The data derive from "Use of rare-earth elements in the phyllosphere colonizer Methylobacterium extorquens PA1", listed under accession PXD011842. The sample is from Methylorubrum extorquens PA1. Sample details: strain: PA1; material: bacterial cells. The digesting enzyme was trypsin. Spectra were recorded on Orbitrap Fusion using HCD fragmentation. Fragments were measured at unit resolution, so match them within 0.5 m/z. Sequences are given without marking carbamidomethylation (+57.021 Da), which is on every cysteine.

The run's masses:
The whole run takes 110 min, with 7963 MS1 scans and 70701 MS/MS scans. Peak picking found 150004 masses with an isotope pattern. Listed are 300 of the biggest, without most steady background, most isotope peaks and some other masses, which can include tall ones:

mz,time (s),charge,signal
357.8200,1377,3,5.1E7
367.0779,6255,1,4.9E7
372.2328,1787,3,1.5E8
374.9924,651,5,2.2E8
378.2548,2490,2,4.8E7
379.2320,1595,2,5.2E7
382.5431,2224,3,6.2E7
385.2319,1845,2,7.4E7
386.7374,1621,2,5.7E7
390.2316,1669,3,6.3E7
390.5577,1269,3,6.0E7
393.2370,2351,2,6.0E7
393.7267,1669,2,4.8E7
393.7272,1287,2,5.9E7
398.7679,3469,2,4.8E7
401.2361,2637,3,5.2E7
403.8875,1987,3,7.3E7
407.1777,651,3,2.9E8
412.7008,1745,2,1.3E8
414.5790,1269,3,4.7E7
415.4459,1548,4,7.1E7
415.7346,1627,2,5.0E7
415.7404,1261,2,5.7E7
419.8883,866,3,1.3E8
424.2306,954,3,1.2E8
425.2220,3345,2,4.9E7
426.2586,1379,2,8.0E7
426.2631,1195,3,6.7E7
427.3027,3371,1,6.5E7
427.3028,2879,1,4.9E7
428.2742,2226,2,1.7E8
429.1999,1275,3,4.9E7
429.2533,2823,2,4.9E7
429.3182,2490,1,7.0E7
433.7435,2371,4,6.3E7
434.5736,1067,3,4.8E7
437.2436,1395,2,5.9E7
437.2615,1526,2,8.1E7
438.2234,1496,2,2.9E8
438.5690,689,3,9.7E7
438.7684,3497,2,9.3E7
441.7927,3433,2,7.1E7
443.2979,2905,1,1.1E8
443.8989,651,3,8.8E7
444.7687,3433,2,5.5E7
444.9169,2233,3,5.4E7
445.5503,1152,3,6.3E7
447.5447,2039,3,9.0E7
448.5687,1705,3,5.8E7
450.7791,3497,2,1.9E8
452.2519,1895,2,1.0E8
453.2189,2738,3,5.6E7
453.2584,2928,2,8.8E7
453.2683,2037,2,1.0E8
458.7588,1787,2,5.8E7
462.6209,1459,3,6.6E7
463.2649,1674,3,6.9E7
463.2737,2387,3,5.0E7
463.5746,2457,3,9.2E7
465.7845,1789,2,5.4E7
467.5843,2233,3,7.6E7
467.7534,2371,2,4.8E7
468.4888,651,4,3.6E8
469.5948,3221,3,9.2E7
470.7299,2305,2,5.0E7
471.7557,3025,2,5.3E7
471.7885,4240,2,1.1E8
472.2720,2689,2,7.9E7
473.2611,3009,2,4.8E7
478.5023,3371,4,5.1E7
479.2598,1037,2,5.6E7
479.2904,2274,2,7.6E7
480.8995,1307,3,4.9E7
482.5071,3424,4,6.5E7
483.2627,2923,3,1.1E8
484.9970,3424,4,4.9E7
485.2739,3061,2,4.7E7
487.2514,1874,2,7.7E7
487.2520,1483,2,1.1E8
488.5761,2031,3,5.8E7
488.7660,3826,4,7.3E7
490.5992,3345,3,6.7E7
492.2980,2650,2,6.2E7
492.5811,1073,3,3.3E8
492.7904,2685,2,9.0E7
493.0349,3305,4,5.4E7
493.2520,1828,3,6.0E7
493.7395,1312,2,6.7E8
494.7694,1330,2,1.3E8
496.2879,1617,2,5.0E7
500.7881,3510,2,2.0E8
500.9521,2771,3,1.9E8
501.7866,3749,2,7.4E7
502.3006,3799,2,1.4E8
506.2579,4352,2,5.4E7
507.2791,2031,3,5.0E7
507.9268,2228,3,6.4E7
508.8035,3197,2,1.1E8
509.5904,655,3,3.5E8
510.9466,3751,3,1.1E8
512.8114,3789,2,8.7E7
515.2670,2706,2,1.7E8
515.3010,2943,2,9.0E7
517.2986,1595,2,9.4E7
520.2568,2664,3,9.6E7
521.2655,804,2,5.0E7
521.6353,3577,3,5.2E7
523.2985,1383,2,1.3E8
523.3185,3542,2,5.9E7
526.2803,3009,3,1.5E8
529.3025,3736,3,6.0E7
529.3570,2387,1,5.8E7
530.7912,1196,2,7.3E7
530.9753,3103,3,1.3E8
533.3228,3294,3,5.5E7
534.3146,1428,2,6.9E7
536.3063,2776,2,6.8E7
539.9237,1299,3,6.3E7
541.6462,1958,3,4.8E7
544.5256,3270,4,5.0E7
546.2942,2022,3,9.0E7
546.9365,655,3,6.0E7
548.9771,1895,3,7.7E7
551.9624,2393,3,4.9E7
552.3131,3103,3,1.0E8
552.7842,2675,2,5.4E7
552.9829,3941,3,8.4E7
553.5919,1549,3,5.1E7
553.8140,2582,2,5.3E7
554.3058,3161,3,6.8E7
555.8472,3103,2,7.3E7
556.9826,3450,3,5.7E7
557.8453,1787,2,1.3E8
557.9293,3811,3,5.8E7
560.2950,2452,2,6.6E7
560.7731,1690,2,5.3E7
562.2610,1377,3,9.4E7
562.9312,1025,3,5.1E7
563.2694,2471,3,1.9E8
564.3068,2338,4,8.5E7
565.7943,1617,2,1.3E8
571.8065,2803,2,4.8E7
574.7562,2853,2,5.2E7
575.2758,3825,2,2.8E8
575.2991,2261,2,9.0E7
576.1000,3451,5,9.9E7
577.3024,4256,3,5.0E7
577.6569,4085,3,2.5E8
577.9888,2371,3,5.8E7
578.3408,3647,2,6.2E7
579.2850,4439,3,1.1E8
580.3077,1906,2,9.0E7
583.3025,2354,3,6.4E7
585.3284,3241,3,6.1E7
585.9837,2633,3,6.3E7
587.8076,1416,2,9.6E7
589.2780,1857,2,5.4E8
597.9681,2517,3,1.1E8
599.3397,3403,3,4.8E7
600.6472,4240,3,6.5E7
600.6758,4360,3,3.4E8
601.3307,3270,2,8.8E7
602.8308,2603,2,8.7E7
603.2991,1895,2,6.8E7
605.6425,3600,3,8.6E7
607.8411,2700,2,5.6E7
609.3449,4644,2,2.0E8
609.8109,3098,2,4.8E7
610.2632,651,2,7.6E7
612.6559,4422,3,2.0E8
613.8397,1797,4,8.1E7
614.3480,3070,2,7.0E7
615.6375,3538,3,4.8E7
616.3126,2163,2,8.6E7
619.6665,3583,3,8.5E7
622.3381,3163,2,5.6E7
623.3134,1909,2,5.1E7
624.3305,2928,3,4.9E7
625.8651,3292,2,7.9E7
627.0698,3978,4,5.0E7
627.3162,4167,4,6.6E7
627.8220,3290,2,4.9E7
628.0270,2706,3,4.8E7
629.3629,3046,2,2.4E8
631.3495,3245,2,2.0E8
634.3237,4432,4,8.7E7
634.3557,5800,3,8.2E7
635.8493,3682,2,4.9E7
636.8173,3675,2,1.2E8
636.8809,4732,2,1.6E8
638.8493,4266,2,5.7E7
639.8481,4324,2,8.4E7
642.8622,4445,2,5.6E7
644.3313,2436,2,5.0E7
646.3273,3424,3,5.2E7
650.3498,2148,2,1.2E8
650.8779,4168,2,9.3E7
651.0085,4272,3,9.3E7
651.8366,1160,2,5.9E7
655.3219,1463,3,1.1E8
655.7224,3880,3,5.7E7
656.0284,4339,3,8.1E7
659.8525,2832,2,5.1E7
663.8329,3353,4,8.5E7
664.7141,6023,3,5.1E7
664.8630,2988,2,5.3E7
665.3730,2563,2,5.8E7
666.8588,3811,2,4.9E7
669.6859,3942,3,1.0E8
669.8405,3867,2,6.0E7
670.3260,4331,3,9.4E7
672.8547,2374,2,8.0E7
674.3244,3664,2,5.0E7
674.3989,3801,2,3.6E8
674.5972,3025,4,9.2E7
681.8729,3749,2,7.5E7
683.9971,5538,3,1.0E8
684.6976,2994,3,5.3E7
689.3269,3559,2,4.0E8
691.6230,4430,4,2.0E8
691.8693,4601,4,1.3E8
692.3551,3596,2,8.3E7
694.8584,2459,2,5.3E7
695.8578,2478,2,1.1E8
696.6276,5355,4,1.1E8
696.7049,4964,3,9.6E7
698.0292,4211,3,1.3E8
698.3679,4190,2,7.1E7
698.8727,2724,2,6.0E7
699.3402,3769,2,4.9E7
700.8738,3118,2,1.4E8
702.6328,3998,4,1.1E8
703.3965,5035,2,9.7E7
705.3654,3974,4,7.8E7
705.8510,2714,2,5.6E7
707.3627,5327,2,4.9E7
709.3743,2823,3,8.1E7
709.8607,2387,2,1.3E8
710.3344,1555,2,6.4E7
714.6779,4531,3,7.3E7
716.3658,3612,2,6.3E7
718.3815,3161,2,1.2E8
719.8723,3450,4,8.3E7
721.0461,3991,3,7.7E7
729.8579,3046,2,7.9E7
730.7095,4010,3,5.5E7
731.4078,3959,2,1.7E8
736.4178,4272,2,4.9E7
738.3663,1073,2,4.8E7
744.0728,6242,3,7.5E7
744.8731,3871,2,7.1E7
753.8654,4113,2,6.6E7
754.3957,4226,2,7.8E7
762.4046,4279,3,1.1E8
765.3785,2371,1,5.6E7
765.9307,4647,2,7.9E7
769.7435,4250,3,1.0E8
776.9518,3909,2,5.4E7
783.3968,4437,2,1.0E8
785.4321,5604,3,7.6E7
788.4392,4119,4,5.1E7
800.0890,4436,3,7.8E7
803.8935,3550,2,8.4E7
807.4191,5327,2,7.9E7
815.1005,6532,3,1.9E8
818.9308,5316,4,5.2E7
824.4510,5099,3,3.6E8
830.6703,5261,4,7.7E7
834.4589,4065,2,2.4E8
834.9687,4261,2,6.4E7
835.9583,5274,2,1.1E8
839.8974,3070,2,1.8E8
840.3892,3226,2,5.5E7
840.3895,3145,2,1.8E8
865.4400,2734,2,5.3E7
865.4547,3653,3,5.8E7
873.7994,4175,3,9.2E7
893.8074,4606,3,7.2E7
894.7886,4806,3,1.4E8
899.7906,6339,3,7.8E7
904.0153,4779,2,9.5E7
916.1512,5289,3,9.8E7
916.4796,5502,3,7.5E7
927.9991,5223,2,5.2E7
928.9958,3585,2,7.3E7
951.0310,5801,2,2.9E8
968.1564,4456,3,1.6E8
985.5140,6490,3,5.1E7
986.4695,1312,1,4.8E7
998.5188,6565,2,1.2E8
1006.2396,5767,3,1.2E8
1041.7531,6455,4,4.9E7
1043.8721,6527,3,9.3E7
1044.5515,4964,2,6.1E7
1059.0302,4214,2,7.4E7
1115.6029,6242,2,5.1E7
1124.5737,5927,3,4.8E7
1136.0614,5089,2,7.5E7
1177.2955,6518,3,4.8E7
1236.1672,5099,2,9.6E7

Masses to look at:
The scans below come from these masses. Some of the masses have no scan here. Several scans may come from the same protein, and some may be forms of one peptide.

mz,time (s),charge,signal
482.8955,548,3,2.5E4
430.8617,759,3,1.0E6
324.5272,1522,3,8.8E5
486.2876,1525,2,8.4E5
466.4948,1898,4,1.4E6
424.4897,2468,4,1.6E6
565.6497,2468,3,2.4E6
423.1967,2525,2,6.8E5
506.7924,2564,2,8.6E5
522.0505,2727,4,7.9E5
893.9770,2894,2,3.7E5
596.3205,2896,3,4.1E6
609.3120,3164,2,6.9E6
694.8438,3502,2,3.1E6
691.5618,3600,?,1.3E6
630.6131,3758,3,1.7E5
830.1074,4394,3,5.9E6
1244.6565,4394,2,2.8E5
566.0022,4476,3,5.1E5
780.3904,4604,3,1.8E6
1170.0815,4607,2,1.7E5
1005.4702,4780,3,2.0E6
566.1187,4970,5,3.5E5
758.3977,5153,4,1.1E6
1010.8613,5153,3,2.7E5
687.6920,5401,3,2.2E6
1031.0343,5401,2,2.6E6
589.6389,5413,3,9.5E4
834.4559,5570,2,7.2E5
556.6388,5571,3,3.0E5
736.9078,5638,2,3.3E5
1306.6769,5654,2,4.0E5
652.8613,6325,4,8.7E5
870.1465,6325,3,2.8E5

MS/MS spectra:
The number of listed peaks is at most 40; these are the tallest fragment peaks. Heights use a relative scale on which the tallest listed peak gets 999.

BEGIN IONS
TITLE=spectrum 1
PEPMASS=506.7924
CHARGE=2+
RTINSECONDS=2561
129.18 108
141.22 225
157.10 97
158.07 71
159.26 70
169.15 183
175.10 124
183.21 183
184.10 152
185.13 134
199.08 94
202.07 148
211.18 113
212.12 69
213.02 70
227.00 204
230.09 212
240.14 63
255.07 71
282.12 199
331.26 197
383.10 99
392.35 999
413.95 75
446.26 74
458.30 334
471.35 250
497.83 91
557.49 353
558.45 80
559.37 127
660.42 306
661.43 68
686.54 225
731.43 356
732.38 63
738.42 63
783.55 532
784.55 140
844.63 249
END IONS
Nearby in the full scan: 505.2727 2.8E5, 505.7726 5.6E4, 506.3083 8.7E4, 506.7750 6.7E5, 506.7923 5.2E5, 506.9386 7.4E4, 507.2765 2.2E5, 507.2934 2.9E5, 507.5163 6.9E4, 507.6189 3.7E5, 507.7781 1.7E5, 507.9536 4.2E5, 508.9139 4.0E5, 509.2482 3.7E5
Best match: APLATIDGVR, probability 99%
Source protein: Putative dihydroflavonol-4-reductase (Dihydrokaempferol 4-reductase) (TK0001_4085, A0A2N9ATM1, Methylorubrum extorquens)
Fragment ions: a_2 = 141.22 | b_2 = 169.15 | y_1 = 175.10 | b_3 = 282.12 | y_3 = 331.26 | y_8-H2O^2 = 413.95 | y_4 = 446.26 | y_9^2 = 471.35 | parent-H2O^2 = 497.83 | y_5 = 559.37 | y_6 = 660.42 | y_6 isotope = 661.43 | y_7 = 731.43 | y_7 isotope = 732.38 | y_8 = 844.63

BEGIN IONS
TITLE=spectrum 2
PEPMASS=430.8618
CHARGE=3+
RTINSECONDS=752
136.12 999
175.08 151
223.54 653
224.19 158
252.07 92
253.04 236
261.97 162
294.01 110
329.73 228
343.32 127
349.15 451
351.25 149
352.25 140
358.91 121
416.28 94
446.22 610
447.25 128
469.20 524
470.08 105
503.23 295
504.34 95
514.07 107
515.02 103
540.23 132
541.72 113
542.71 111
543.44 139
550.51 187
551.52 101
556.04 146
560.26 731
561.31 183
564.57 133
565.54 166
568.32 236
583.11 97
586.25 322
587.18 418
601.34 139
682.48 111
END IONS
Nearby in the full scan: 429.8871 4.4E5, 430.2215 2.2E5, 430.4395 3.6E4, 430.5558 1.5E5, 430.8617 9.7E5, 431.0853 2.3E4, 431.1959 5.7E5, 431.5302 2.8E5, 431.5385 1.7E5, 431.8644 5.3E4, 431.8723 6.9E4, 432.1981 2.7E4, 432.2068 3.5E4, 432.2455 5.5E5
Best match: SEHDVYGGPSSR, probability 99%
Source protein: Electron transfer flavoprotein-ubiquinone oxidoreductase (KEC54_23795, A0AAX3WCS3, Methylorubrum extorquens)
Fragment ions: immonium Y = 136.12 | y_1 = 175.08 | y_4^2 = 223.54 | y_5^2 = 252.07 | y_3 = 349.15 | y_4 = 446.22 | y_4 isotope = 447.25 | b_4 or y_9^2 = 469.20 | y_5 = 503.23 | y_5 isotope = 504.34 | a_5 = 540.23 | y_6 = 560.26 | y_6 isotope = 561.31 | b_5 = 568.32

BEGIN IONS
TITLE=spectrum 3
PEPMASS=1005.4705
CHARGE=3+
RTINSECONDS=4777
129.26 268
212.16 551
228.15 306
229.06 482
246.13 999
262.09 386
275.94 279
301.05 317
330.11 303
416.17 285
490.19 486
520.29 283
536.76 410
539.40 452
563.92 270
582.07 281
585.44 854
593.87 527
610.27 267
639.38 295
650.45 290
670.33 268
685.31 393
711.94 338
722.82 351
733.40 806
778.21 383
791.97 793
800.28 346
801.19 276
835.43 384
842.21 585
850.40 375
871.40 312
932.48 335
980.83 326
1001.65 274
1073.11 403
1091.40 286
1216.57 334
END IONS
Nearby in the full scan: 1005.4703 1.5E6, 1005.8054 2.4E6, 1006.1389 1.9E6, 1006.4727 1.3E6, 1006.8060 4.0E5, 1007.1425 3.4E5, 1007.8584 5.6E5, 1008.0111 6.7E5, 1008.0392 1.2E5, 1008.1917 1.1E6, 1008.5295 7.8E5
Best match: TCDIKDPNQNINWVTPEGPGGPNYTNL, probability 90%
Source protein: Electron transfer flavoprotein-ubiquinone oxidoreductase (KEC54_23795, A0AAX3WCS3, Methylorubrum extorquens)
Fragment ions: y_2-H2O = 228.15 | y_2 = 246.13 | b_2 = 262.09 | b_7^2 = 416.17 | b_4 = 490.19 | b_9^2 = 536.76 | b_10^2 = 593.87 | b_11^2 = 650.45 | b_6 = 733.40 | y_7 = 778.21 | b_13^2 = 800.28 | y_8 = 835.43 | y_9 = 932.48

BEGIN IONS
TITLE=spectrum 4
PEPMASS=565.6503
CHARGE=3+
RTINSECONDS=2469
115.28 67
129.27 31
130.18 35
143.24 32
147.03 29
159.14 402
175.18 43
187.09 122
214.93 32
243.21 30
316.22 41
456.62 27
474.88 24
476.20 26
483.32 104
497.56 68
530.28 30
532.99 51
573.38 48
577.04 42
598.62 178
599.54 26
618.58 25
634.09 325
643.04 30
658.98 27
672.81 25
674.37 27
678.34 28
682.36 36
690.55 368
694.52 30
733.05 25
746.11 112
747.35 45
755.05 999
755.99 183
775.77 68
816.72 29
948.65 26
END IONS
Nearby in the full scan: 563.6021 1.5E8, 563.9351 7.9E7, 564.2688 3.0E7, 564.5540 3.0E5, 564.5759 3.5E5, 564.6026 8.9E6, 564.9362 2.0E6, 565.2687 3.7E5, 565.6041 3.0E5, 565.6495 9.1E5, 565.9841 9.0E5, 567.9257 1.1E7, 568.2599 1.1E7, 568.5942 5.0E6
Best match: SVELAMVHRVPTTVR, probability 99%
Source protein: Aspartokinase (ask, A0A2N9AWV4, Methylorubrum extorquens)
Fragment ions: a_2 = 159.14 | y_1 = 175.18 | b_2 = 187.09 | b_3 = 316.22 | y_4 = 476.20 | y_8^2 = 483.32 | y_9^2 = 532.99 | y_5 = 573.38 | y_10^2 = 598.62 | y_11^2 = 634.09 | y_12^2 = 690.55 | y_13-H2O^2 = 746.11 | y_13^2 = 755.05

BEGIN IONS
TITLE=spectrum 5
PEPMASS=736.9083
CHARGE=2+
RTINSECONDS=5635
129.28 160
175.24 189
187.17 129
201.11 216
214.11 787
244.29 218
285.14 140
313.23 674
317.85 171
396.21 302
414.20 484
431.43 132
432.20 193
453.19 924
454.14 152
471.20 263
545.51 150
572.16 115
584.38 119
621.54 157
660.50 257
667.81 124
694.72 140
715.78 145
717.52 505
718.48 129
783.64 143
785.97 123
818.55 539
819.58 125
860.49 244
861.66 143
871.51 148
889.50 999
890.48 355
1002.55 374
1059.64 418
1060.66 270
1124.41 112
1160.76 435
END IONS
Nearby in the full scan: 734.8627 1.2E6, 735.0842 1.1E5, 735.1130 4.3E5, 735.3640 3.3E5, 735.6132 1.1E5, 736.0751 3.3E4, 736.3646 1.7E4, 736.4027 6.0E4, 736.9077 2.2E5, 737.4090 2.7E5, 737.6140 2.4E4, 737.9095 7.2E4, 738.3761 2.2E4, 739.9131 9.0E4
Best match: [Carbamyl]-GIVTGIATGDLGISR, probability 90%
Source protein: Electron transfer flavoprotein-ubiquinone oxidoreductase (KEC54_23795, A0AAX3WCS3, Methylorubrum extorquens)
Fragment ions: y_1 = 175.24 | b_2 = 214.11 | y_2-H2O = 244.29 | a_3 = 285.14 | b_3 = 313.23 | b_4-H2O = 396.21 | b_4 = 414.20 | y_4 = 432.20 | b_5-H2O = 453.19 | b_5-H2O isotope = 454.14 | b_5 = 471.20 | y_5 = 545.51 | b_6 = 584.38 | y_13-H2O^2 = 621.54 | y_6 = 660.50 | y_7 = 717.52 | y_7 isotope = 718.48 | y_8 = 818.55 | y_8 isotope = 819.58 | y_9-H2O = 871.51 | y_9 = 889.50 | y_9 isotope = 890.48 | y_10 = 1002.55 | y_11 = 1059.64 | y_11 isotope = 1060.66 | y_12 = 1160.76

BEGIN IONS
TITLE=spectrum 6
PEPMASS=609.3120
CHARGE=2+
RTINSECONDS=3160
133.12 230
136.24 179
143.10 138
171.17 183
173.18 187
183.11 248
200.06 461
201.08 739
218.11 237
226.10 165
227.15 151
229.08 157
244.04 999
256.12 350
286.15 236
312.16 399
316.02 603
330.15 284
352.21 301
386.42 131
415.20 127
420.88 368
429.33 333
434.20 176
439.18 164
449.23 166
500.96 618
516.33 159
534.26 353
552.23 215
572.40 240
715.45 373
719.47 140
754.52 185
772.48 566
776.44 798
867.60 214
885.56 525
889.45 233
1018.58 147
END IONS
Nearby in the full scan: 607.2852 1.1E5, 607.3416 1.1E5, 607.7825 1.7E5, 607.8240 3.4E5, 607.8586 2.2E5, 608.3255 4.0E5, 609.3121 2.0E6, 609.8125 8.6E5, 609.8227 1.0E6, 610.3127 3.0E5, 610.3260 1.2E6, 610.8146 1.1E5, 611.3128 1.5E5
Best match: TLHSLYGLDQA, probability 99%
Source protein: Aspartokinase (ask, A0A2N9AWV4, Methylorubrum extorquens)
Fragment ions: immonium Y = 136.24 | y_2-H2O = 200.06 | y_2-NH3 = 201.08 | y_2 = 218.11 | b_3 = 352.21 | b_4 = 439.18 | b_9^2 = 500.96 | b_5 = 552.23 | b_6 = 715.45 | b_7-H2O = 754.52 | b_7 = 772.48 | b_8-H2O = 867.60 | b_8 = 885.56

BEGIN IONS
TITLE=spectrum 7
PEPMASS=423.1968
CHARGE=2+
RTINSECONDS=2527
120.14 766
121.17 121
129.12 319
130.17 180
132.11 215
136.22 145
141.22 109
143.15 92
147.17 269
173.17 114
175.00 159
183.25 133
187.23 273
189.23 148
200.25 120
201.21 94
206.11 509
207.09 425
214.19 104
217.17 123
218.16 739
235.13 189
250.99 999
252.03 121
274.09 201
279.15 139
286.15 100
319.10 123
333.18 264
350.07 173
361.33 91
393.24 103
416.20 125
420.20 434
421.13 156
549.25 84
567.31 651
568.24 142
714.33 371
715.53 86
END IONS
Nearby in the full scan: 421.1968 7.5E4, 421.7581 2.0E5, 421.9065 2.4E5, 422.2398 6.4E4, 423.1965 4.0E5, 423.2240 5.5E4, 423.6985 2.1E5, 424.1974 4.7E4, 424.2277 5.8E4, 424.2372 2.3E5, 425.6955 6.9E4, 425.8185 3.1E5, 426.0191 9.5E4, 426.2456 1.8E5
Best match: MFFSDAK, probability 99%
Source protein: Putative dihydroflavonol-4-reductase (Dihydrokaempferol 4-reductase) (TK0001_4085, A0A2N9ATM1, Methylorubrum extorquens)
Fragment ions: immonium F = 120.14 | y_1-H2O = 129.12 | y_1 = 147.17 | y_2-H2O = 200.25 | y_2 = 218.16 | a_2 = 250.99 | b_2 = 279.15 | y_3 = 333.18 | y_4 = 420.20 | y_4 isotope = 421.13 | y_5-H2O = 549.25 | y_5 = 567.31 | y_5 isotope = 568.24 | y_6 = 714.33 | y_6 isotope = 715.53

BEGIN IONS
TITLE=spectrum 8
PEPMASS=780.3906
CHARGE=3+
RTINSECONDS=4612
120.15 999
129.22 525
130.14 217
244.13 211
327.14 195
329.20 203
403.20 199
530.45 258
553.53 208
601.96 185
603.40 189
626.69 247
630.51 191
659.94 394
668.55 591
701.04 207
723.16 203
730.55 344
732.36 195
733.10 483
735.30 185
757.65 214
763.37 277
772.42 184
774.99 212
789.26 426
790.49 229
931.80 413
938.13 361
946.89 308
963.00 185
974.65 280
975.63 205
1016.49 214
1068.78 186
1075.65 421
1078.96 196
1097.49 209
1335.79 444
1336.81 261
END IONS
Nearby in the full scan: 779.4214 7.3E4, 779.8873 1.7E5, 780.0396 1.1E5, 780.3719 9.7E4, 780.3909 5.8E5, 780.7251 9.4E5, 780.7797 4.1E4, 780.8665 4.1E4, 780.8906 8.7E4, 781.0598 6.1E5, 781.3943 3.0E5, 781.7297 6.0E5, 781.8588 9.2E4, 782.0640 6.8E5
Best match: FGNEEWLKPYTDETVQALAK, probability 90%
Source protein: Ferrochelatase (hemH, A0AAX3WL88, Methylorubrum extorquens)
Fragment ions: immonium F = 120.15 | y_1-H2O = 129.22 | y_5 = 530.45 | y_12^2 = 668.55 | y_7 = 730.55 | b_6 = 763.37 | y_14^2 = 789.26 | y_16^2 = 946.89 | y_9 = 974.65 | y_9 isotope = 975.63 | y_10 = 1075.65 | b_19^2 = 1097.49 | y_12 = 1335.79 | y_12 isotope = 1336.81

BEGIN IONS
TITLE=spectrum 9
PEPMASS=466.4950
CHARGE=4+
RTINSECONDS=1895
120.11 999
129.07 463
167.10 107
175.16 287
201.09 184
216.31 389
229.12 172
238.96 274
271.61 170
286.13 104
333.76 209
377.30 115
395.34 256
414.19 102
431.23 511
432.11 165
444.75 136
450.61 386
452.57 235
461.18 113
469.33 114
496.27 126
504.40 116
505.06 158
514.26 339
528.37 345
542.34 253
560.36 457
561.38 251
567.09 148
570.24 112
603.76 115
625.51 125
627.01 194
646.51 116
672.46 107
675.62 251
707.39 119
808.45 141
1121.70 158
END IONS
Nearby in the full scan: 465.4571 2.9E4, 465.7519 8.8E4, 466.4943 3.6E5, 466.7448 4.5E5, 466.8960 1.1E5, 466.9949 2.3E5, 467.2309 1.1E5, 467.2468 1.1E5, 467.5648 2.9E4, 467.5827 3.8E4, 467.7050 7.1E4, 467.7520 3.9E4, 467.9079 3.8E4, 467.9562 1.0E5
Best match: FKTHPMIAETFEGAKR, probability 99%
Source protein: Electron transfer flavoprotein-ubiquinone oxidoreductase (KEC54_23795, A0AAX3WCS3, Methylorubrum extorquens)
Fragment ions: immonium F = 120.11 | y_1 = 175.16 | y_4^2 = 216.31 | b_3 = 377.30 | y_4-NH3 = 414.19 | y_4 = 431.23 | y_4 isotope = 432.11 | y_12^3 = 450.61 | y_8^2 = 469.33 | y_9^2 = 505.06 | b_4 = 514.26 | b_9^2 = 528.37 | y_5-H2O = 542.34 | y_5 = 560.36 | y_11^2 = 627.01 | y_12^2 = 675.62 | y_6 = 707.39 | y_7 = 808.45 | y_10 = 1121.70

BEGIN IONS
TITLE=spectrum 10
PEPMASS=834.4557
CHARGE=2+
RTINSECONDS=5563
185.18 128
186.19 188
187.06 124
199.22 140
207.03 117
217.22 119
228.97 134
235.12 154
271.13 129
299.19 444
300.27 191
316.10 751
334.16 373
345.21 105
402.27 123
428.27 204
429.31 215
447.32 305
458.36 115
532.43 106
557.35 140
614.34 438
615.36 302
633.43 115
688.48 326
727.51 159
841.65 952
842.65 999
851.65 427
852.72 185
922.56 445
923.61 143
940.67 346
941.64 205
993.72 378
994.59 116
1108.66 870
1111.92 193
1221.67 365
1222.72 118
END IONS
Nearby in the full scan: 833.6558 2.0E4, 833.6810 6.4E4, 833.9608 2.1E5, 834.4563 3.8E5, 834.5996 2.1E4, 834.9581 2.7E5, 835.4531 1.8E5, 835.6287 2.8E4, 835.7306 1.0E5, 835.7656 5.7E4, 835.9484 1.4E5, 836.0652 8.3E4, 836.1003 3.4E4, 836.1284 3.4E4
Best match: FSVLIDAAYTELAVR, probability 99%
Source protein: Aspartokinase (ask, A0A2N9AWV4, Methylorubrum extorquens)
Fragment ions: a_2 = 207.03 | b_2-H2O = 217.22 | b_2 = 235.12 | b_3 = 334.16 | y_3 = 345.21 | b_4-H2O = 429.31 | b_4 = 447.32 | y_4 = 458.36 | a_5 = 532.43 | y_6 = 688.48 | y_7 = 851.65 | y_7 isotope = 852.72 | y_8 = 922.56 | y_8 isotope = 923.61 | y_9 = 993.72 | y_9 isotope = 994.59 | y_10 = 1108.66 | y_11 = 1221.67 | y_11 isotope = 1222.72

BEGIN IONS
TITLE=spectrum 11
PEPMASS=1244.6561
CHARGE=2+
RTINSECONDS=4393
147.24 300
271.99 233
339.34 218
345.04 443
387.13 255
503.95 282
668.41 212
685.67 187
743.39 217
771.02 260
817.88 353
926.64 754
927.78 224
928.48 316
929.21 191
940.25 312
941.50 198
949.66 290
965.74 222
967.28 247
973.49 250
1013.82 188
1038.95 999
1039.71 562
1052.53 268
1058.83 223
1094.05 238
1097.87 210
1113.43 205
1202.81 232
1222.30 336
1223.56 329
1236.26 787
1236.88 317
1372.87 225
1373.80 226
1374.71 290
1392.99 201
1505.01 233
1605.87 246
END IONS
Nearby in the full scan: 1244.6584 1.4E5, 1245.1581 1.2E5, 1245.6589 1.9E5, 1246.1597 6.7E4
Best match: AILDAQRDTIQFGQIEGATDVVK, probability 90%
Source protein: Aspartokinase (ask, A0A2N9AWV4, Methylorubrum extorquens)
Fragment ions: y_1 = 147.24 | y_3 = 345.04 | b_17^2 = 929.21 | y_19^2 = 1038.95 | b_10 = 1097.87 | b_12 = 1372.87 | y_13-H2O = 1373.80 | y_13-NH3 = 1374.71 | y_14 = 1505.01 | y_15 = 1605.87

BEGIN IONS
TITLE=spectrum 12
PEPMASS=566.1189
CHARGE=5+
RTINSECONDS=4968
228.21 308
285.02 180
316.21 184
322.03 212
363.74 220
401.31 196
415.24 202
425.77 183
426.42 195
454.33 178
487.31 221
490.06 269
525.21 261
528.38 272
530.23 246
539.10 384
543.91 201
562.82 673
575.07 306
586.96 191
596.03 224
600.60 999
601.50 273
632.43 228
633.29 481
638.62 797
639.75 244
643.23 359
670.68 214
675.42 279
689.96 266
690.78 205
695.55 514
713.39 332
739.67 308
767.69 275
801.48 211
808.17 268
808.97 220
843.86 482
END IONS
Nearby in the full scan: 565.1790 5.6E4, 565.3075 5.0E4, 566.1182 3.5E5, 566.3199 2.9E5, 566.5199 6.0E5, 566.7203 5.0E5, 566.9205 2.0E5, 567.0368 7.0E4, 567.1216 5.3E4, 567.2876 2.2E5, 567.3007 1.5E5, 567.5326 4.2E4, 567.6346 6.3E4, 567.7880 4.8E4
Best match: IPAFVDTGLNLAHVDDVAAGHLLALRK, probability 99%
Source protein: Putative dihydroflavonol-4-reductase (Dihydrokaempferol 4-reductase) (TK0001_4085, A0A2N9ATM1, Methylorubrum extorquens)
Fragment ions: a_4 or b_8^2 = 401.31 | y_7^2 = 425.77 | y_8^2 or y_13-H2O^3 = 454.33 | y_4 = 487.31 | y_9^2 = 490.06 | b_5 = 528.38 | y_15^3 = 539.10 | y_11^2 = 575.07 | y_5 or y_17^3 = 600.60 | y_12^2 or y_18-H2O^3 = 632.43 | y_18^3 = 638.62 | b_6 = 643.23 | b_13^2 = 675.42 | y_13^2 = 689.96 | y_6-H2O or y_20^3 = 695.55 | y_6 = 713.39 | y_14^2 = 739.67 | b_8 = 801.48 | y_15^2 = 808.17 | y_16^2 = 843.86

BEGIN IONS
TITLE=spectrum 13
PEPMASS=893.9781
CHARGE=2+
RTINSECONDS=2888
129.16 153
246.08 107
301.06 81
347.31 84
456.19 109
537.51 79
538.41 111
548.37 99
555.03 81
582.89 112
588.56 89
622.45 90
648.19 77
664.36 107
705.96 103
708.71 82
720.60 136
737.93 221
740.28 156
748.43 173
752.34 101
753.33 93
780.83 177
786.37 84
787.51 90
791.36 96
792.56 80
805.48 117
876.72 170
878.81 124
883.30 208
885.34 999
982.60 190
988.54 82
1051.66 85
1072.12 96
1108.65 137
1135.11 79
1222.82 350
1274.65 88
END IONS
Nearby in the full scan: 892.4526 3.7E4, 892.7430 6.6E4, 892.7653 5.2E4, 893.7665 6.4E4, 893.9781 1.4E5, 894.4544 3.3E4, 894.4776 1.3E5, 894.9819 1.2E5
Best match: LLSNHGNFVGSLSNTVK, probability 99%
Source protein: Electron transfer flavoprotein-ubiquinone oxidoreductase (KEC54_23795, A0AAX3WCS3, Methylorubrum extorquens)
Fragment ions: y_1-H2O = 129.16 | y_2 = 246.08 | y_3 = 347.31 | a_5 = 537.51 | y_5 or b_5-NH3 = 548.37 | b_6 = 622.45 | y_7 = 748.43 | y_15^2 = 780.83 | y_8-H2O = 787.51 | y_8 = 805.48 | b_8 = 883.30 | parent-H2O^2 = 885.34 | b_9 = 982.60 | y_10 = 1051.66 | b_11-H2O = 1108.65 | y_12 = 1222.82

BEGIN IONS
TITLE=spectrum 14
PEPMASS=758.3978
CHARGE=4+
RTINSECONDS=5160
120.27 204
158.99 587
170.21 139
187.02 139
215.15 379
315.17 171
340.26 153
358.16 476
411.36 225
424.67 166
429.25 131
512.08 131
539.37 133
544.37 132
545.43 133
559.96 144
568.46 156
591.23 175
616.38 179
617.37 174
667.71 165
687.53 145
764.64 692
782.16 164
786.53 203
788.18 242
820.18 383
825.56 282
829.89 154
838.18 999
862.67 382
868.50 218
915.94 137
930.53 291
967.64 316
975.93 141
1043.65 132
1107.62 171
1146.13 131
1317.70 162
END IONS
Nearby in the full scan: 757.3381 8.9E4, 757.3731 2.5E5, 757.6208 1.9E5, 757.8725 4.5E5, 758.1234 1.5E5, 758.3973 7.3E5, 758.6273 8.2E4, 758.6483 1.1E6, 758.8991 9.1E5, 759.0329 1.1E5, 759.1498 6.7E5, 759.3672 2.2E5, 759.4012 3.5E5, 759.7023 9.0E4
Best match: ELWQLAPNKFEPGLVQHTMGWPLPNK, probability 90%
Source protein: Electron transfer flavoprotein-ubiquinone oxidoreductase (KEC54_23795, A0AAX3WCS3, Methylorubrum extorquens)
Fragment ions: immonium F = 120.27 | immonium W = 158.99 | a_2 = 215.15 | y_3-H2O = 340.26 | y_3 = 358.16 | b_3 = 429.25 | b_4-H2O = 539.37 | y_5 = 568.46 | y_22^3 = 825.56 | y_15^2 = 838.18 | y_23^3 = 868.50 | y_24^3 = 930.53 | y_17^2 = 975.93 | y_9 = 1043.65

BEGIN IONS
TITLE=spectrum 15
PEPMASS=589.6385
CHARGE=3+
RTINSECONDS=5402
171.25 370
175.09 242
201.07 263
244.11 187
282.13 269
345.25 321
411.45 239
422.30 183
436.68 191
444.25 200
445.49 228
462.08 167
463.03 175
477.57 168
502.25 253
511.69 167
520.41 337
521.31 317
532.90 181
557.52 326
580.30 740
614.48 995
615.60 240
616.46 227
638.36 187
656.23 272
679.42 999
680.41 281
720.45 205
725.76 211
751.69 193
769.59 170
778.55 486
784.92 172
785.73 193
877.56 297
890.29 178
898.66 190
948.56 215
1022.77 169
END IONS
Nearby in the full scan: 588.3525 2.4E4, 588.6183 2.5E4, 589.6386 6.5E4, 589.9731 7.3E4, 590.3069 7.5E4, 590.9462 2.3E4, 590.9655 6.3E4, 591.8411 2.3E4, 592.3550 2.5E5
Best match: EVAAGYEVAVVVSAMSGK, probability 90%
Source protein: Aspartokinase (ask, A0A2N9AWV4, Methylorubrum extorquens)
Fragment ions: b_3-H2O = 282.13 | y_4 = 422.30 | y_6 = 580.30 | y_7 = 679.42 | y_7 isotope = 680.41 | b_7 = 720.45 | y_8 = 778.55 | y_9 = 877.56 | y_10 = 948.56

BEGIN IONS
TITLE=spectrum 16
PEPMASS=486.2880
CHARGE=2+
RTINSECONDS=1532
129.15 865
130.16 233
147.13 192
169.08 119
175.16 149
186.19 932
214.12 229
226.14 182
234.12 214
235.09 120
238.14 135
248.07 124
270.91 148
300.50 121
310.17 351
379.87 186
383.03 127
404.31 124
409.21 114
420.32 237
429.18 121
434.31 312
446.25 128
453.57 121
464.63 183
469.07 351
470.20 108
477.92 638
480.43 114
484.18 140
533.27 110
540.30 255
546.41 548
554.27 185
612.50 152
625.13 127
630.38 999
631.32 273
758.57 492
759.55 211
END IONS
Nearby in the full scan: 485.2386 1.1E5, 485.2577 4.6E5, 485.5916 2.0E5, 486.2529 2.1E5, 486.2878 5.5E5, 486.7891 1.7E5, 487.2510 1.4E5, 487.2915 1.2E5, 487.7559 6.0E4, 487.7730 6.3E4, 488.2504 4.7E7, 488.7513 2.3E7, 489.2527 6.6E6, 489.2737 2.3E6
Best match: NVKPLWSK, probability 99%
Source protein: a variant or close relative of Electron transfer flavoprotein-ubiquinone oxidoreductase (KEC54_23795, A0AAX3WCS3, Methylorubrum extorquens)
Fragment ions: y_1-H2O = 129.15 | y_1 = 147.13 | a_2 = 186.19 | b_2 = 214.12 | y_2 = 234.12 | y_6^2 = 379.87 | y_3 = 420.32 | y_4 = 533.27 | y_5 = 630.38 | y_5 isotope = 631.32 | y_6 = 758.57 | y_6 isotope = 759.55

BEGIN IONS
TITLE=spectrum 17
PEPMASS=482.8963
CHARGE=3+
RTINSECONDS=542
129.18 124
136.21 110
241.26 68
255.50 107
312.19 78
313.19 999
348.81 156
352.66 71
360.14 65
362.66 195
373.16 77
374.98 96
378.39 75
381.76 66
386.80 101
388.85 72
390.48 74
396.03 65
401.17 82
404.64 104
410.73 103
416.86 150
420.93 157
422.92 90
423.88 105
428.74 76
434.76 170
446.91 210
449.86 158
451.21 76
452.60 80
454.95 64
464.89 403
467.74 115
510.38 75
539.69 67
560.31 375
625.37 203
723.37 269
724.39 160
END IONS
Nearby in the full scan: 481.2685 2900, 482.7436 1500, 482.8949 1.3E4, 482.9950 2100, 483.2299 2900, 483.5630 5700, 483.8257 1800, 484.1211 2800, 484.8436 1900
Best match: RSEHDVYGGPSSR, probability 99%
Source protein: Electron transfer flavoprotein-ubiquinone oxidoreductase (KEC54_23795, A0AAX3WCS3, Methylorubrum extorquens)
Fragment ions: a_1 = 129.18 | immonium Y = 136.21 | b_5^2 = 313.19 | b_6^2 or y_7^2 = 362.66 | b_3 = 373.16 | b_4 = 510.38 | y_6 = 560.31 | b_5 = 625.37 | y_7 = 723.37

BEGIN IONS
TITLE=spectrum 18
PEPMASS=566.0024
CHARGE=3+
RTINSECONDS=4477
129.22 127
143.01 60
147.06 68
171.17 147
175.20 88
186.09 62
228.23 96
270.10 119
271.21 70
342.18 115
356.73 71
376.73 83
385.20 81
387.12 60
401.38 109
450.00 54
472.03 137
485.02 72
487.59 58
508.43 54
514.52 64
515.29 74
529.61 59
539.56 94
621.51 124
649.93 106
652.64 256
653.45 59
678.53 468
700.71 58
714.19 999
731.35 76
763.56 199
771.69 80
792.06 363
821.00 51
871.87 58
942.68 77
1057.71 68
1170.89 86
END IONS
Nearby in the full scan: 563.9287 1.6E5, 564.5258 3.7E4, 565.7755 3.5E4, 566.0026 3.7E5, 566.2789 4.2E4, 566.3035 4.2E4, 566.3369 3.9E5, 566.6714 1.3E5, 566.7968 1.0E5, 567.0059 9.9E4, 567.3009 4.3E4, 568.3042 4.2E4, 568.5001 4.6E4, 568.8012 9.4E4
Best match: LGVAGGALDKNWILLR, probability 99%
Source protein: Putative ABC transporter subunit A (abcA, P71506, Methylorubrum extorquens)
Fragment ions: b_2 = 171.17 | y_1 = 175.20 | b_6^2 = 228.23 | y_3 = 401.38 | y_7^2 = 472.03 | b_7-H2O = 508.43 | y_4 = 514.52 | y_8^2 = 529.61 | y_10^2 = 621.51 | y_11^2 = 649.93 | y_12^2 = 678.53 | y_5 = 700.71 | y_13^2 = 714.19 | y_14^2 = 763.56 | y_15^2 = 792.06 | y_7 = 942.68 | y_8 = 1057.71 | y_9 = 1170.89

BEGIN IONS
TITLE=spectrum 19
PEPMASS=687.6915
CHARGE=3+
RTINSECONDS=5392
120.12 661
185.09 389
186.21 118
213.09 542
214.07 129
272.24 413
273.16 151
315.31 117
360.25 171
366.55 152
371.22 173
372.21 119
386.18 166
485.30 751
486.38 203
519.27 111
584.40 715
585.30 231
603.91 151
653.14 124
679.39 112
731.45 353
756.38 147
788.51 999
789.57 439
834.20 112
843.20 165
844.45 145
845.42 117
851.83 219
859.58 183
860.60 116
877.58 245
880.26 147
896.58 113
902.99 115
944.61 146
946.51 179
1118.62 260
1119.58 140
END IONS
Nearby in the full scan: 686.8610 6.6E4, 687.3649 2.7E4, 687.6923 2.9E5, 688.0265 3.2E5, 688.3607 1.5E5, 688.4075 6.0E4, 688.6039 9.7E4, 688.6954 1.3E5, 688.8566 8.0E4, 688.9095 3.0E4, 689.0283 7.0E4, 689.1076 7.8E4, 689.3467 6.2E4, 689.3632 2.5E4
Best match: LVFPGGCLVGDSAGFVNVPR, probability 99%
Source protein: Electron transfer flavoprotein-ubiquinone oxidoreductase (KEC54_23795, A0AAX3WCS3, Methylorubrum extorquens)
Fragment ions: immonium F = 120.12 | a_2 = 185.09 | b_2 = 213.09 | y_2 = 272.24 | b_3 = 360.25 | y_6^2 or b_7^2 = 366.55 | y_3 = 371.22 | y_4 = 485.30 | y_5 = 584.40 | y_5 isotope = 585.30 | y_6 = 731.45 | y_7 = 788.51 | y_7 isotope = 789.57 | b_8 = 844.45 | y_17^2 = 851.83 | y_8 = 859.58 | y_8 isotope = 860.60 | y_9 = 946.51 | y_11 = 1118.62 | y_11 isotope = 1119.58

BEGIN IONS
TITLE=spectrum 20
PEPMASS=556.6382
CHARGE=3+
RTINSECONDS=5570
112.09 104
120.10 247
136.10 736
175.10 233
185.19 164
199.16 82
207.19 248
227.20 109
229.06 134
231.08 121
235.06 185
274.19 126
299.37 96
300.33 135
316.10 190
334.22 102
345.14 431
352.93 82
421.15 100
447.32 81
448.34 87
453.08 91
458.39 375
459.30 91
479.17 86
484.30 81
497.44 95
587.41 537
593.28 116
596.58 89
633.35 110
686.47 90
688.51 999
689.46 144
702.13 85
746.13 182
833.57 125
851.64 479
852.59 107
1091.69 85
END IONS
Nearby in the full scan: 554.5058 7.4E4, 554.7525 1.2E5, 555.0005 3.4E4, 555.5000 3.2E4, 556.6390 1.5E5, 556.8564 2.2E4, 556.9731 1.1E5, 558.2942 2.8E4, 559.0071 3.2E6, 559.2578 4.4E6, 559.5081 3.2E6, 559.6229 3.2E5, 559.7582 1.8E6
Same neutral mass as scan 10, at another charge and at about the same time. Recurring here: scan 10's b_2, b_3, b_4, y_3, y_4, y_6 and y_7.
Best match: FSVLIDAAYTELAVR, probability 99%
Source protein: Aspartokinase (ask, A0A2N9AWV4, Methylorubrum extorquens)
Fragment ions: immonium F = 120.10 | immonium Y = 136.10 | y_1 = 175.10 | a_2 = 207.19 | b_2 = 235.06 | y_2 = 274.19 | b_3-H2O = 316.10 | b_3 = 334.22 | y_3 = 345.14 | b_4 = 447.32 | y_4 = 458.39 | y_4 isotope = 459.30 | y_9^2 = 497.44 | y_5 = 587.41 | y_6 = 688.51 | y_6 isotope = 689.46 | y_7 = 851.64 | y_7 isotope = 852.59

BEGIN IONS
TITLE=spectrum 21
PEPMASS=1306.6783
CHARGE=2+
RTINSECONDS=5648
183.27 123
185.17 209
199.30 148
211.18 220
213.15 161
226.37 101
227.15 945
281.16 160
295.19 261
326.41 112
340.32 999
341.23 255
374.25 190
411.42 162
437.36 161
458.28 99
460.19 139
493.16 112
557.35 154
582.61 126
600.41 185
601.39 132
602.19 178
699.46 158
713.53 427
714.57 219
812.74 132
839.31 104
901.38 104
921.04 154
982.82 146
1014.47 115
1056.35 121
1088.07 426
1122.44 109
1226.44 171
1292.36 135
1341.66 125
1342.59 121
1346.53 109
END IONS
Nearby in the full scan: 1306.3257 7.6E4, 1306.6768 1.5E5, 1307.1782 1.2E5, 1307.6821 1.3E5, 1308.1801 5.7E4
Best match: ILLVPLYPQYAAATSATACDQAFK, probability 90%
Source protein: Ferrochelatase (hemH, A0AAX3WL88, Methylorubrum extorquens)
Fragment ions: a_2 = 199.30 | b_2 = 227.15 | b_3 = 340.32 | a_4 = 411.42 | y_4 = 493.16 | b_7 = 812.74 | y_7 = 839.31 | y_18^2 = 982.82 | y_13 = 1341.66 | y_13 isotope = 1342.59

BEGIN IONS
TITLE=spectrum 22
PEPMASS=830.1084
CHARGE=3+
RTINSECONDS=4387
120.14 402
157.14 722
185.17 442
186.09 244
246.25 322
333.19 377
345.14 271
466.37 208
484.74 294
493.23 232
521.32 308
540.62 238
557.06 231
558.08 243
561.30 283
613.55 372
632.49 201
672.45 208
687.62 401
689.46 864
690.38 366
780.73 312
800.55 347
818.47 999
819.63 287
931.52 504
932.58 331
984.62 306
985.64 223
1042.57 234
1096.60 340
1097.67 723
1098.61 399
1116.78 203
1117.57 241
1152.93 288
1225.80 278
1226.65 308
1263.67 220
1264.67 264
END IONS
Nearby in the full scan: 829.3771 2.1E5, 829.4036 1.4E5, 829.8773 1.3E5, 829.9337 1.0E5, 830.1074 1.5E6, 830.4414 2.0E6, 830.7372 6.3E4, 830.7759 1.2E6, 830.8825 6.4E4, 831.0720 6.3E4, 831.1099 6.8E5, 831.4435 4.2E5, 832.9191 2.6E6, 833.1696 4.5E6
Best match: AILDAQRDTIQFGQIEGATDVVK, probability 99%
Source protein: Aspartokinase (ask, A0A2N9AWV4, Methylorubrum extorquens)
Fragment ions: immonium F = 120.14 | a_2 = 157.14 | b_2 = 185.17 | y_2 = 246.25 | y_7^2 or y_3 = 345.14 | b_5-H2O or y_9^2 = 466.37 | b_9^2 = 493.23 | y_5 = 561.30 | b_11^2 = 613.55 | y_6 or y_12^2 = 632.49 | y_7-NH3 = 672.45 | y_7 = 689.46 | y_7 isotope = 690.38 | y_8 = 818.47 | y_8 isotope = 819.63 | y_9 = 931.52 | y_9 isotope = 932.58 | b_9 = 984.62 | b_9 isotope = 985.64 | y_10-NH3 = 1042.57 | b_10 = 1097.67 | b_10 isotope = 1098.61 | y_11 = 1116.78 | y_21^2 = 1152.93 | b_11 = 1225.80 | y_12 = 1263.67

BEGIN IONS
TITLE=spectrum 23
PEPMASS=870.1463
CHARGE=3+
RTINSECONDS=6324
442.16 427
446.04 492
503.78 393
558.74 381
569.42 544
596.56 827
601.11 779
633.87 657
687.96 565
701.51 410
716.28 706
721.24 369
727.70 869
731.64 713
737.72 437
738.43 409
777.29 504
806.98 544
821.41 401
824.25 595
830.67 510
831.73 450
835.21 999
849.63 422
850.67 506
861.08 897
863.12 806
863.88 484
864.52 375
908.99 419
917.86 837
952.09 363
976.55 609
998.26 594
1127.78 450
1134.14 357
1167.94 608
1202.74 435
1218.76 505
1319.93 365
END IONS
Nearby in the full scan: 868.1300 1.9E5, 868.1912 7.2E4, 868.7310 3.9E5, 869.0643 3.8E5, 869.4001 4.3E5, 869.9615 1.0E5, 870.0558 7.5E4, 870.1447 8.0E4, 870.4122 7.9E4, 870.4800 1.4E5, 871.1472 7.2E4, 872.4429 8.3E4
Best match: IKGSHNAILSGIQAADAIFDALVAGR, probability 90%
Source protein: Electron transfer flavoprotein-ubiquinone oxidoreductase (KEC54_23795, A0AAX3WCS3, Methylorubrum extorquens)
Fragment ions: b_12^2 = 596.56 | y_7 = 701.51 | b_15^2 = 731.64 | b_8 = 821.41 | parent-H2O^3 = 864.52 | y_12 = 1218.76

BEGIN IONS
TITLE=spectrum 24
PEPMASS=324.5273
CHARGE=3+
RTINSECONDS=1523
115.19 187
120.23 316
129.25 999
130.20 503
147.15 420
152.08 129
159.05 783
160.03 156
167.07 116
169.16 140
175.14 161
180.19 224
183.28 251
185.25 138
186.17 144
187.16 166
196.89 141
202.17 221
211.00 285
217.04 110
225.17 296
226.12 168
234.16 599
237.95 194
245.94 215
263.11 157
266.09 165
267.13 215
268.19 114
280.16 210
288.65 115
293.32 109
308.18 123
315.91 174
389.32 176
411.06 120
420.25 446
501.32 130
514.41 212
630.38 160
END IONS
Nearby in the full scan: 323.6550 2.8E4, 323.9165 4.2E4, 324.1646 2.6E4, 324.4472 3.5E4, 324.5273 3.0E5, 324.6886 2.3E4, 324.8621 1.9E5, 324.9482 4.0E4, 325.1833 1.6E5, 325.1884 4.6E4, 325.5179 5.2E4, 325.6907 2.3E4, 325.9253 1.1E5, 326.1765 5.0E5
The same neutral mass as scan 16, in a different charge state and at about the same time. The peaks in common include scan 16's y_1, y_2, y_3 and y_5.
Best match: NVKPLWSK, probability 99%
Source protein: a variant or close relative of Electron transfer flavoprotein-ubiquinone oxidoreductase (KEC54_23795, A0AAX3WCS3, Methylorubrum extorquens)
Fragment ions: y_1-H2O = 129.25 | y_1 = 147.15 | immonium W = 159.05 | a_2 = 186.17 | y_2 = 234.16 | y_4^2 = 267.13 | y_5^2 = 315.91 | y_3 = 420.25 | y_5 = 630.38

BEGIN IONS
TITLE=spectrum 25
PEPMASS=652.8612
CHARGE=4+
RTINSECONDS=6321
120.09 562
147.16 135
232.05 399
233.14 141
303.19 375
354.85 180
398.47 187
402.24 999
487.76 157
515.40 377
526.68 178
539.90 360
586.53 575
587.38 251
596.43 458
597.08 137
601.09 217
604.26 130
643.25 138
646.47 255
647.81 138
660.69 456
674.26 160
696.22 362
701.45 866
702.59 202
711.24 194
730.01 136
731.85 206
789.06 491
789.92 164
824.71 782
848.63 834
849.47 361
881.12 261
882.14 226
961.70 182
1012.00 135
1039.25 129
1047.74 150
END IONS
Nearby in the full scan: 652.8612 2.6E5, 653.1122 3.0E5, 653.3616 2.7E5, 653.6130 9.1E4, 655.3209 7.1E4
The same neutral mass as scan 23, in a different charge state and at about the same time. Shared peaks include that scan's b_12^2, b_15^2 and y_7.
Best match: IKGSHNAILSGIQAADAIFDALVAGR, probability 99%
Source protein: Electron transfer flavoprotein-ubiquinone oxidoreductase (KEC54_23795, A0AAX3WCS3, Methylorubrum extorquens)
Fragment ions: immonium F = 120.09 | y_2 = 232.05 | y_3 = 303.19 | b_7^2 = 354.85 | y_4 = 402.24 | y_5 = 515.40 | b_16^3 = 526.68 | b_11^2 = 539.90 | y_6 = 586.53 | y_6 isotope = 587.38 | b_12^2 = 596.43 | b_13^2 = 660.69 | b_14^2 = 696.22 | y_7 = 701.45 | y_7 isotope = 702.59 | b_15^2 = 731.85 | b_16^2 = 789.06 | b_17^2 = 824.71 | y_8 = 848.63 | y_8 isotope = 849.47 | b_18^2 = 881.12 | y_9 = 961.70 | b_20^2 = 1012.00 | b_21^2 = 1047.74

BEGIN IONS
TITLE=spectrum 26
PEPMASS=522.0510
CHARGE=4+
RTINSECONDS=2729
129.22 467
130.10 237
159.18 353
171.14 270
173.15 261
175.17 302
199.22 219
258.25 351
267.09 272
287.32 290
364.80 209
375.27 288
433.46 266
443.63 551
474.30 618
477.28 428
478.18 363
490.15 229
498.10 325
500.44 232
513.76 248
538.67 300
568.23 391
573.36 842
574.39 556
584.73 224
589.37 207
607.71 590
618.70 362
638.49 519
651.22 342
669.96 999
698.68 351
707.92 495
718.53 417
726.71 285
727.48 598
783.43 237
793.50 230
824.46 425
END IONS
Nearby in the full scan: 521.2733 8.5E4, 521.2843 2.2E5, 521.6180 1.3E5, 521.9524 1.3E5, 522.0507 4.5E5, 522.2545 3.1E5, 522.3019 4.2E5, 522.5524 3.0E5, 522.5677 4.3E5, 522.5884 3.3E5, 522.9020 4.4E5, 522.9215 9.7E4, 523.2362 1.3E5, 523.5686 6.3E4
Best match: LKQLSAEKGEELSVVVVEK, probability 90%
Source protein: Electron transfer flavoprotein-ubiquinone oxidoreductase (KEC54_23795, A0AAX3WCS3, Methylorubrum extorquens)
Fragment ions: y_5^2 = 287.32 | y_3 = 375.27 | y_4 = 474.30 | y_5 = 573.36 | b_11^2 = 607.71

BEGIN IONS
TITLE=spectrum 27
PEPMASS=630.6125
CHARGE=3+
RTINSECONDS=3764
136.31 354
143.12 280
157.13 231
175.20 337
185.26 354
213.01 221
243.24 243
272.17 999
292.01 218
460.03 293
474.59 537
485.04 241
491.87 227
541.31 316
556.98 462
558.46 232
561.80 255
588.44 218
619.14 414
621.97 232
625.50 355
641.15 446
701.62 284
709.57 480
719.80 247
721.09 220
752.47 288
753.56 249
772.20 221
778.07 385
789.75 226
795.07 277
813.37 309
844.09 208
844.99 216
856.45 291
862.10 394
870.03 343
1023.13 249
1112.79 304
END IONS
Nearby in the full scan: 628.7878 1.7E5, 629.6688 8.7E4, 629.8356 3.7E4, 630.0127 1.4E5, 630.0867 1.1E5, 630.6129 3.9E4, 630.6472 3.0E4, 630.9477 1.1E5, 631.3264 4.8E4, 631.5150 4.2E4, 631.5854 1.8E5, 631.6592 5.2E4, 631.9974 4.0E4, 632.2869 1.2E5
Best match: CDIYTDVDGVYTTDPR, probability 90%
Source protein: Aspartokinase (ask, A0A2N9AWV4, Methylorubrum extorquens)
Fragment ions: immonium Y = 136.31 | y_1-H2O = 157.13 | y_1 = 175.20 | y_2 = 272.17 | b_8^2 = 491.87 | y_10^2 = 561.80 | y_11^2 = 619.14 | y_6 or b_13^2 = 752.47 | y_15-H2O^2 = 856.45

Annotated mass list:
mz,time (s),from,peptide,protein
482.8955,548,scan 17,RSEHDVYGGPSSR,Electron transfer flavoprotein-ubiquinone oxidoreductase (A0AAX3WCS3)
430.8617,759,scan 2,SEHDVYGGPSSR,Electron transfer flavoprotein-ubiquinone oxidoreductase (A0AAX3WCS3)
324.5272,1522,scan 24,NVKPLWSK,a variant or close relative of Electron transfer flavoprotein-ubiquinone oxidoreductase (A0AAX3WCS3)
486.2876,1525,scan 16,NVKPLWSK,a variant or close relative of Electron transfer flavoprotein-ubiquinone oxidoreductase (A0AAX3WCS3)
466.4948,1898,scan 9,FKTHPMIAETFEGAKR,Electron transfer flavoprotein-ubiquinone oxidoreductase (A0AAX3WCS3)
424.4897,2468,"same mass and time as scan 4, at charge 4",SVELAMVHRVPTTVR,ask
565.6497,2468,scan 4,SVELAMVHRVPTTVR,ask
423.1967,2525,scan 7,MFFSDAK,Putative dihydroflavonol-4-reductase (Dihydrokaempferol 4-reductase) (A0A2N9ATM1)
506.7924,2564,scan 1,APLATIDGVR,Putative dihydroflavonol-4-reductase (Dihydrokaempferol 4-reductase) (A0A2N9ATM1)
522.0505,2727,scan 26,LKQLSAEKGEELSVVVVEK,Electron transfer flavoprotein-ubiquinone oxidoreductase (A0AAX3WCS3)
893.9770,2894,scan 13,LLSNHGNFVGSLSNTVK,Electron transfer flavoprotein-ubiquinone oxidoreductase (A0AAX3WCS3)
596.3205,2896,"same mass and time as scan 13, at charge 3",LLSNHGNFVGSLSNTVK,Electron transfer flavoprotein-ubiquinone oxidoreductase (A0AAX3WCS3)
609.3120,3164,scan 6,TLHSLYGLDQA,ask
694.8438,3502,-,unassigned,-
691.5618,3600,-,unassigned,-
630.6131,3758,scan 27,CDIYTDVDGVYTTDPR,ask
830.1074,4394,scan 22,AILDAQRDTIQFGQIEGATDVVK,ask
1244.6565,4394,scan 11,AILDAQRDTIQFGQIEGATDVVK,ask
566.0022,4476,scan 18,LGVAGGALDKNWILLR,abcA
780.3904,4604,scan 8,FGNEEWLKPYTDETVQALAK,hemH
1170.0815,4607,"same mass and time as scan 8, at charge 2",FGNEEWLKPYTDETVQALAK,hemH
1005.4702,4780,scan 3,TCDIKDPNQNINWVTPEGPGGPNYTNL,Electron transfer flavoprotein-ubiquinone oxidoreductase (A0AAX3WCS3)
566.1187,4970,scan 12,IPAFVDTGLNLAHVDDVAAGHLLALRK,Putative dihydroflavonol-4-reductase (Dihydrokaempferol 4-reductase) (A0A2N9ATM1)
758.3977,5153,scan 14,ELWQLAPNKFEPGLVQHTMGWPLPNK,Electron transfer flavoprotein-ubiquinone oxidoreductase (A0AAX3WCS3)
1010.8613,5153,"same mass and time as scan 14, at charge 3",ELWQLAPNKFEPGLVQHTMGWPLPNK,Electron transfer flavoprotein-ubiquinone oxidoreductase (A0AAX3WCS3)
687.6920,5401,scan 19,LVFPGGCLVGDSAGFVNVPR,Electron transfer flavoprotein-ubiquinone oxidoreductase (A0AAX3WCS3)
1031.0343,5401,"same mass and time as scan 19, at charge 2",LVFPGGCLVGDSAGFVNVPR,Electron transfer flavoprotein-ubiquinone oxidoreductase (A0AAX3WCS3)
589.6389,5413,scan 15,EVAAGYEVAVVVSAMSGK,ask
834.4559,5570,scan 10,FSVLIDAAYTELAVR,ask
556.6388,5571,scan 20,FSVLIDAAYTELAVR,ask
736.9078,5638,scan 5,[Carbamyl]-GIVTGIATGDLGISR,Electron transfer flavoprotein-ubiquinone oxidoreductase (A0AAX3WCS3)
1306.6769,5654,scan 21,ILLVPLYPQYAAATSATACDQAFK,hemH
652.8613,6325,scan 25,IKGSHNAILSGIQAADAIFDALVAGR,Electron transfer flavoprotein-ubiquinone oxidoreductase (A0AAX3WCS3)
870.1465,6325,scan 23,IKGSHNAILSGIQAADAIFDALVAGR,Electron transfer flavoprotein-ubiquinone oxidoreductase (A0AAX3WCS3)

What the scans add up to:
- Scans 1, 7 and 12: 3 peptides of Putative dihydroflavonol-4-reductase (Dihydrokaempferol 4-reductase) (TK0001_4085, A0A2N9ATM1, Methylorubrum extorquens). These scans cover residues 212-238, 296-305 and 311-317 of its 347 residues.
- Scans 2, 3, 5, 9, 13, 14, 16, 17, 19, 23, 24, 25 and 26: 11 peptides of Electron transfer flavoprotein-ubiquinone oxidoreductase (KEC54_23795, A0AAX3WCS3, Methylorubrum extorquens) or of its close relatives.
- Scans 4, 6, 10, 11, 15, 20, 22 and 27: 6 peptides of Aspartokinase (ask, A0A2N9AWV4, Methylorubrum extorquens). These scans cover residues 29-46, 170-185, 216-230, 325-347 and 386-411 of its 411 residues.
- Scans 8 and 21: 2 peptides of Ferrochelatase (hemH, A0AAX3WL88, Methylorubrum extorquens). These scans cover residues 153-176 and 269-288 of its 356 residues.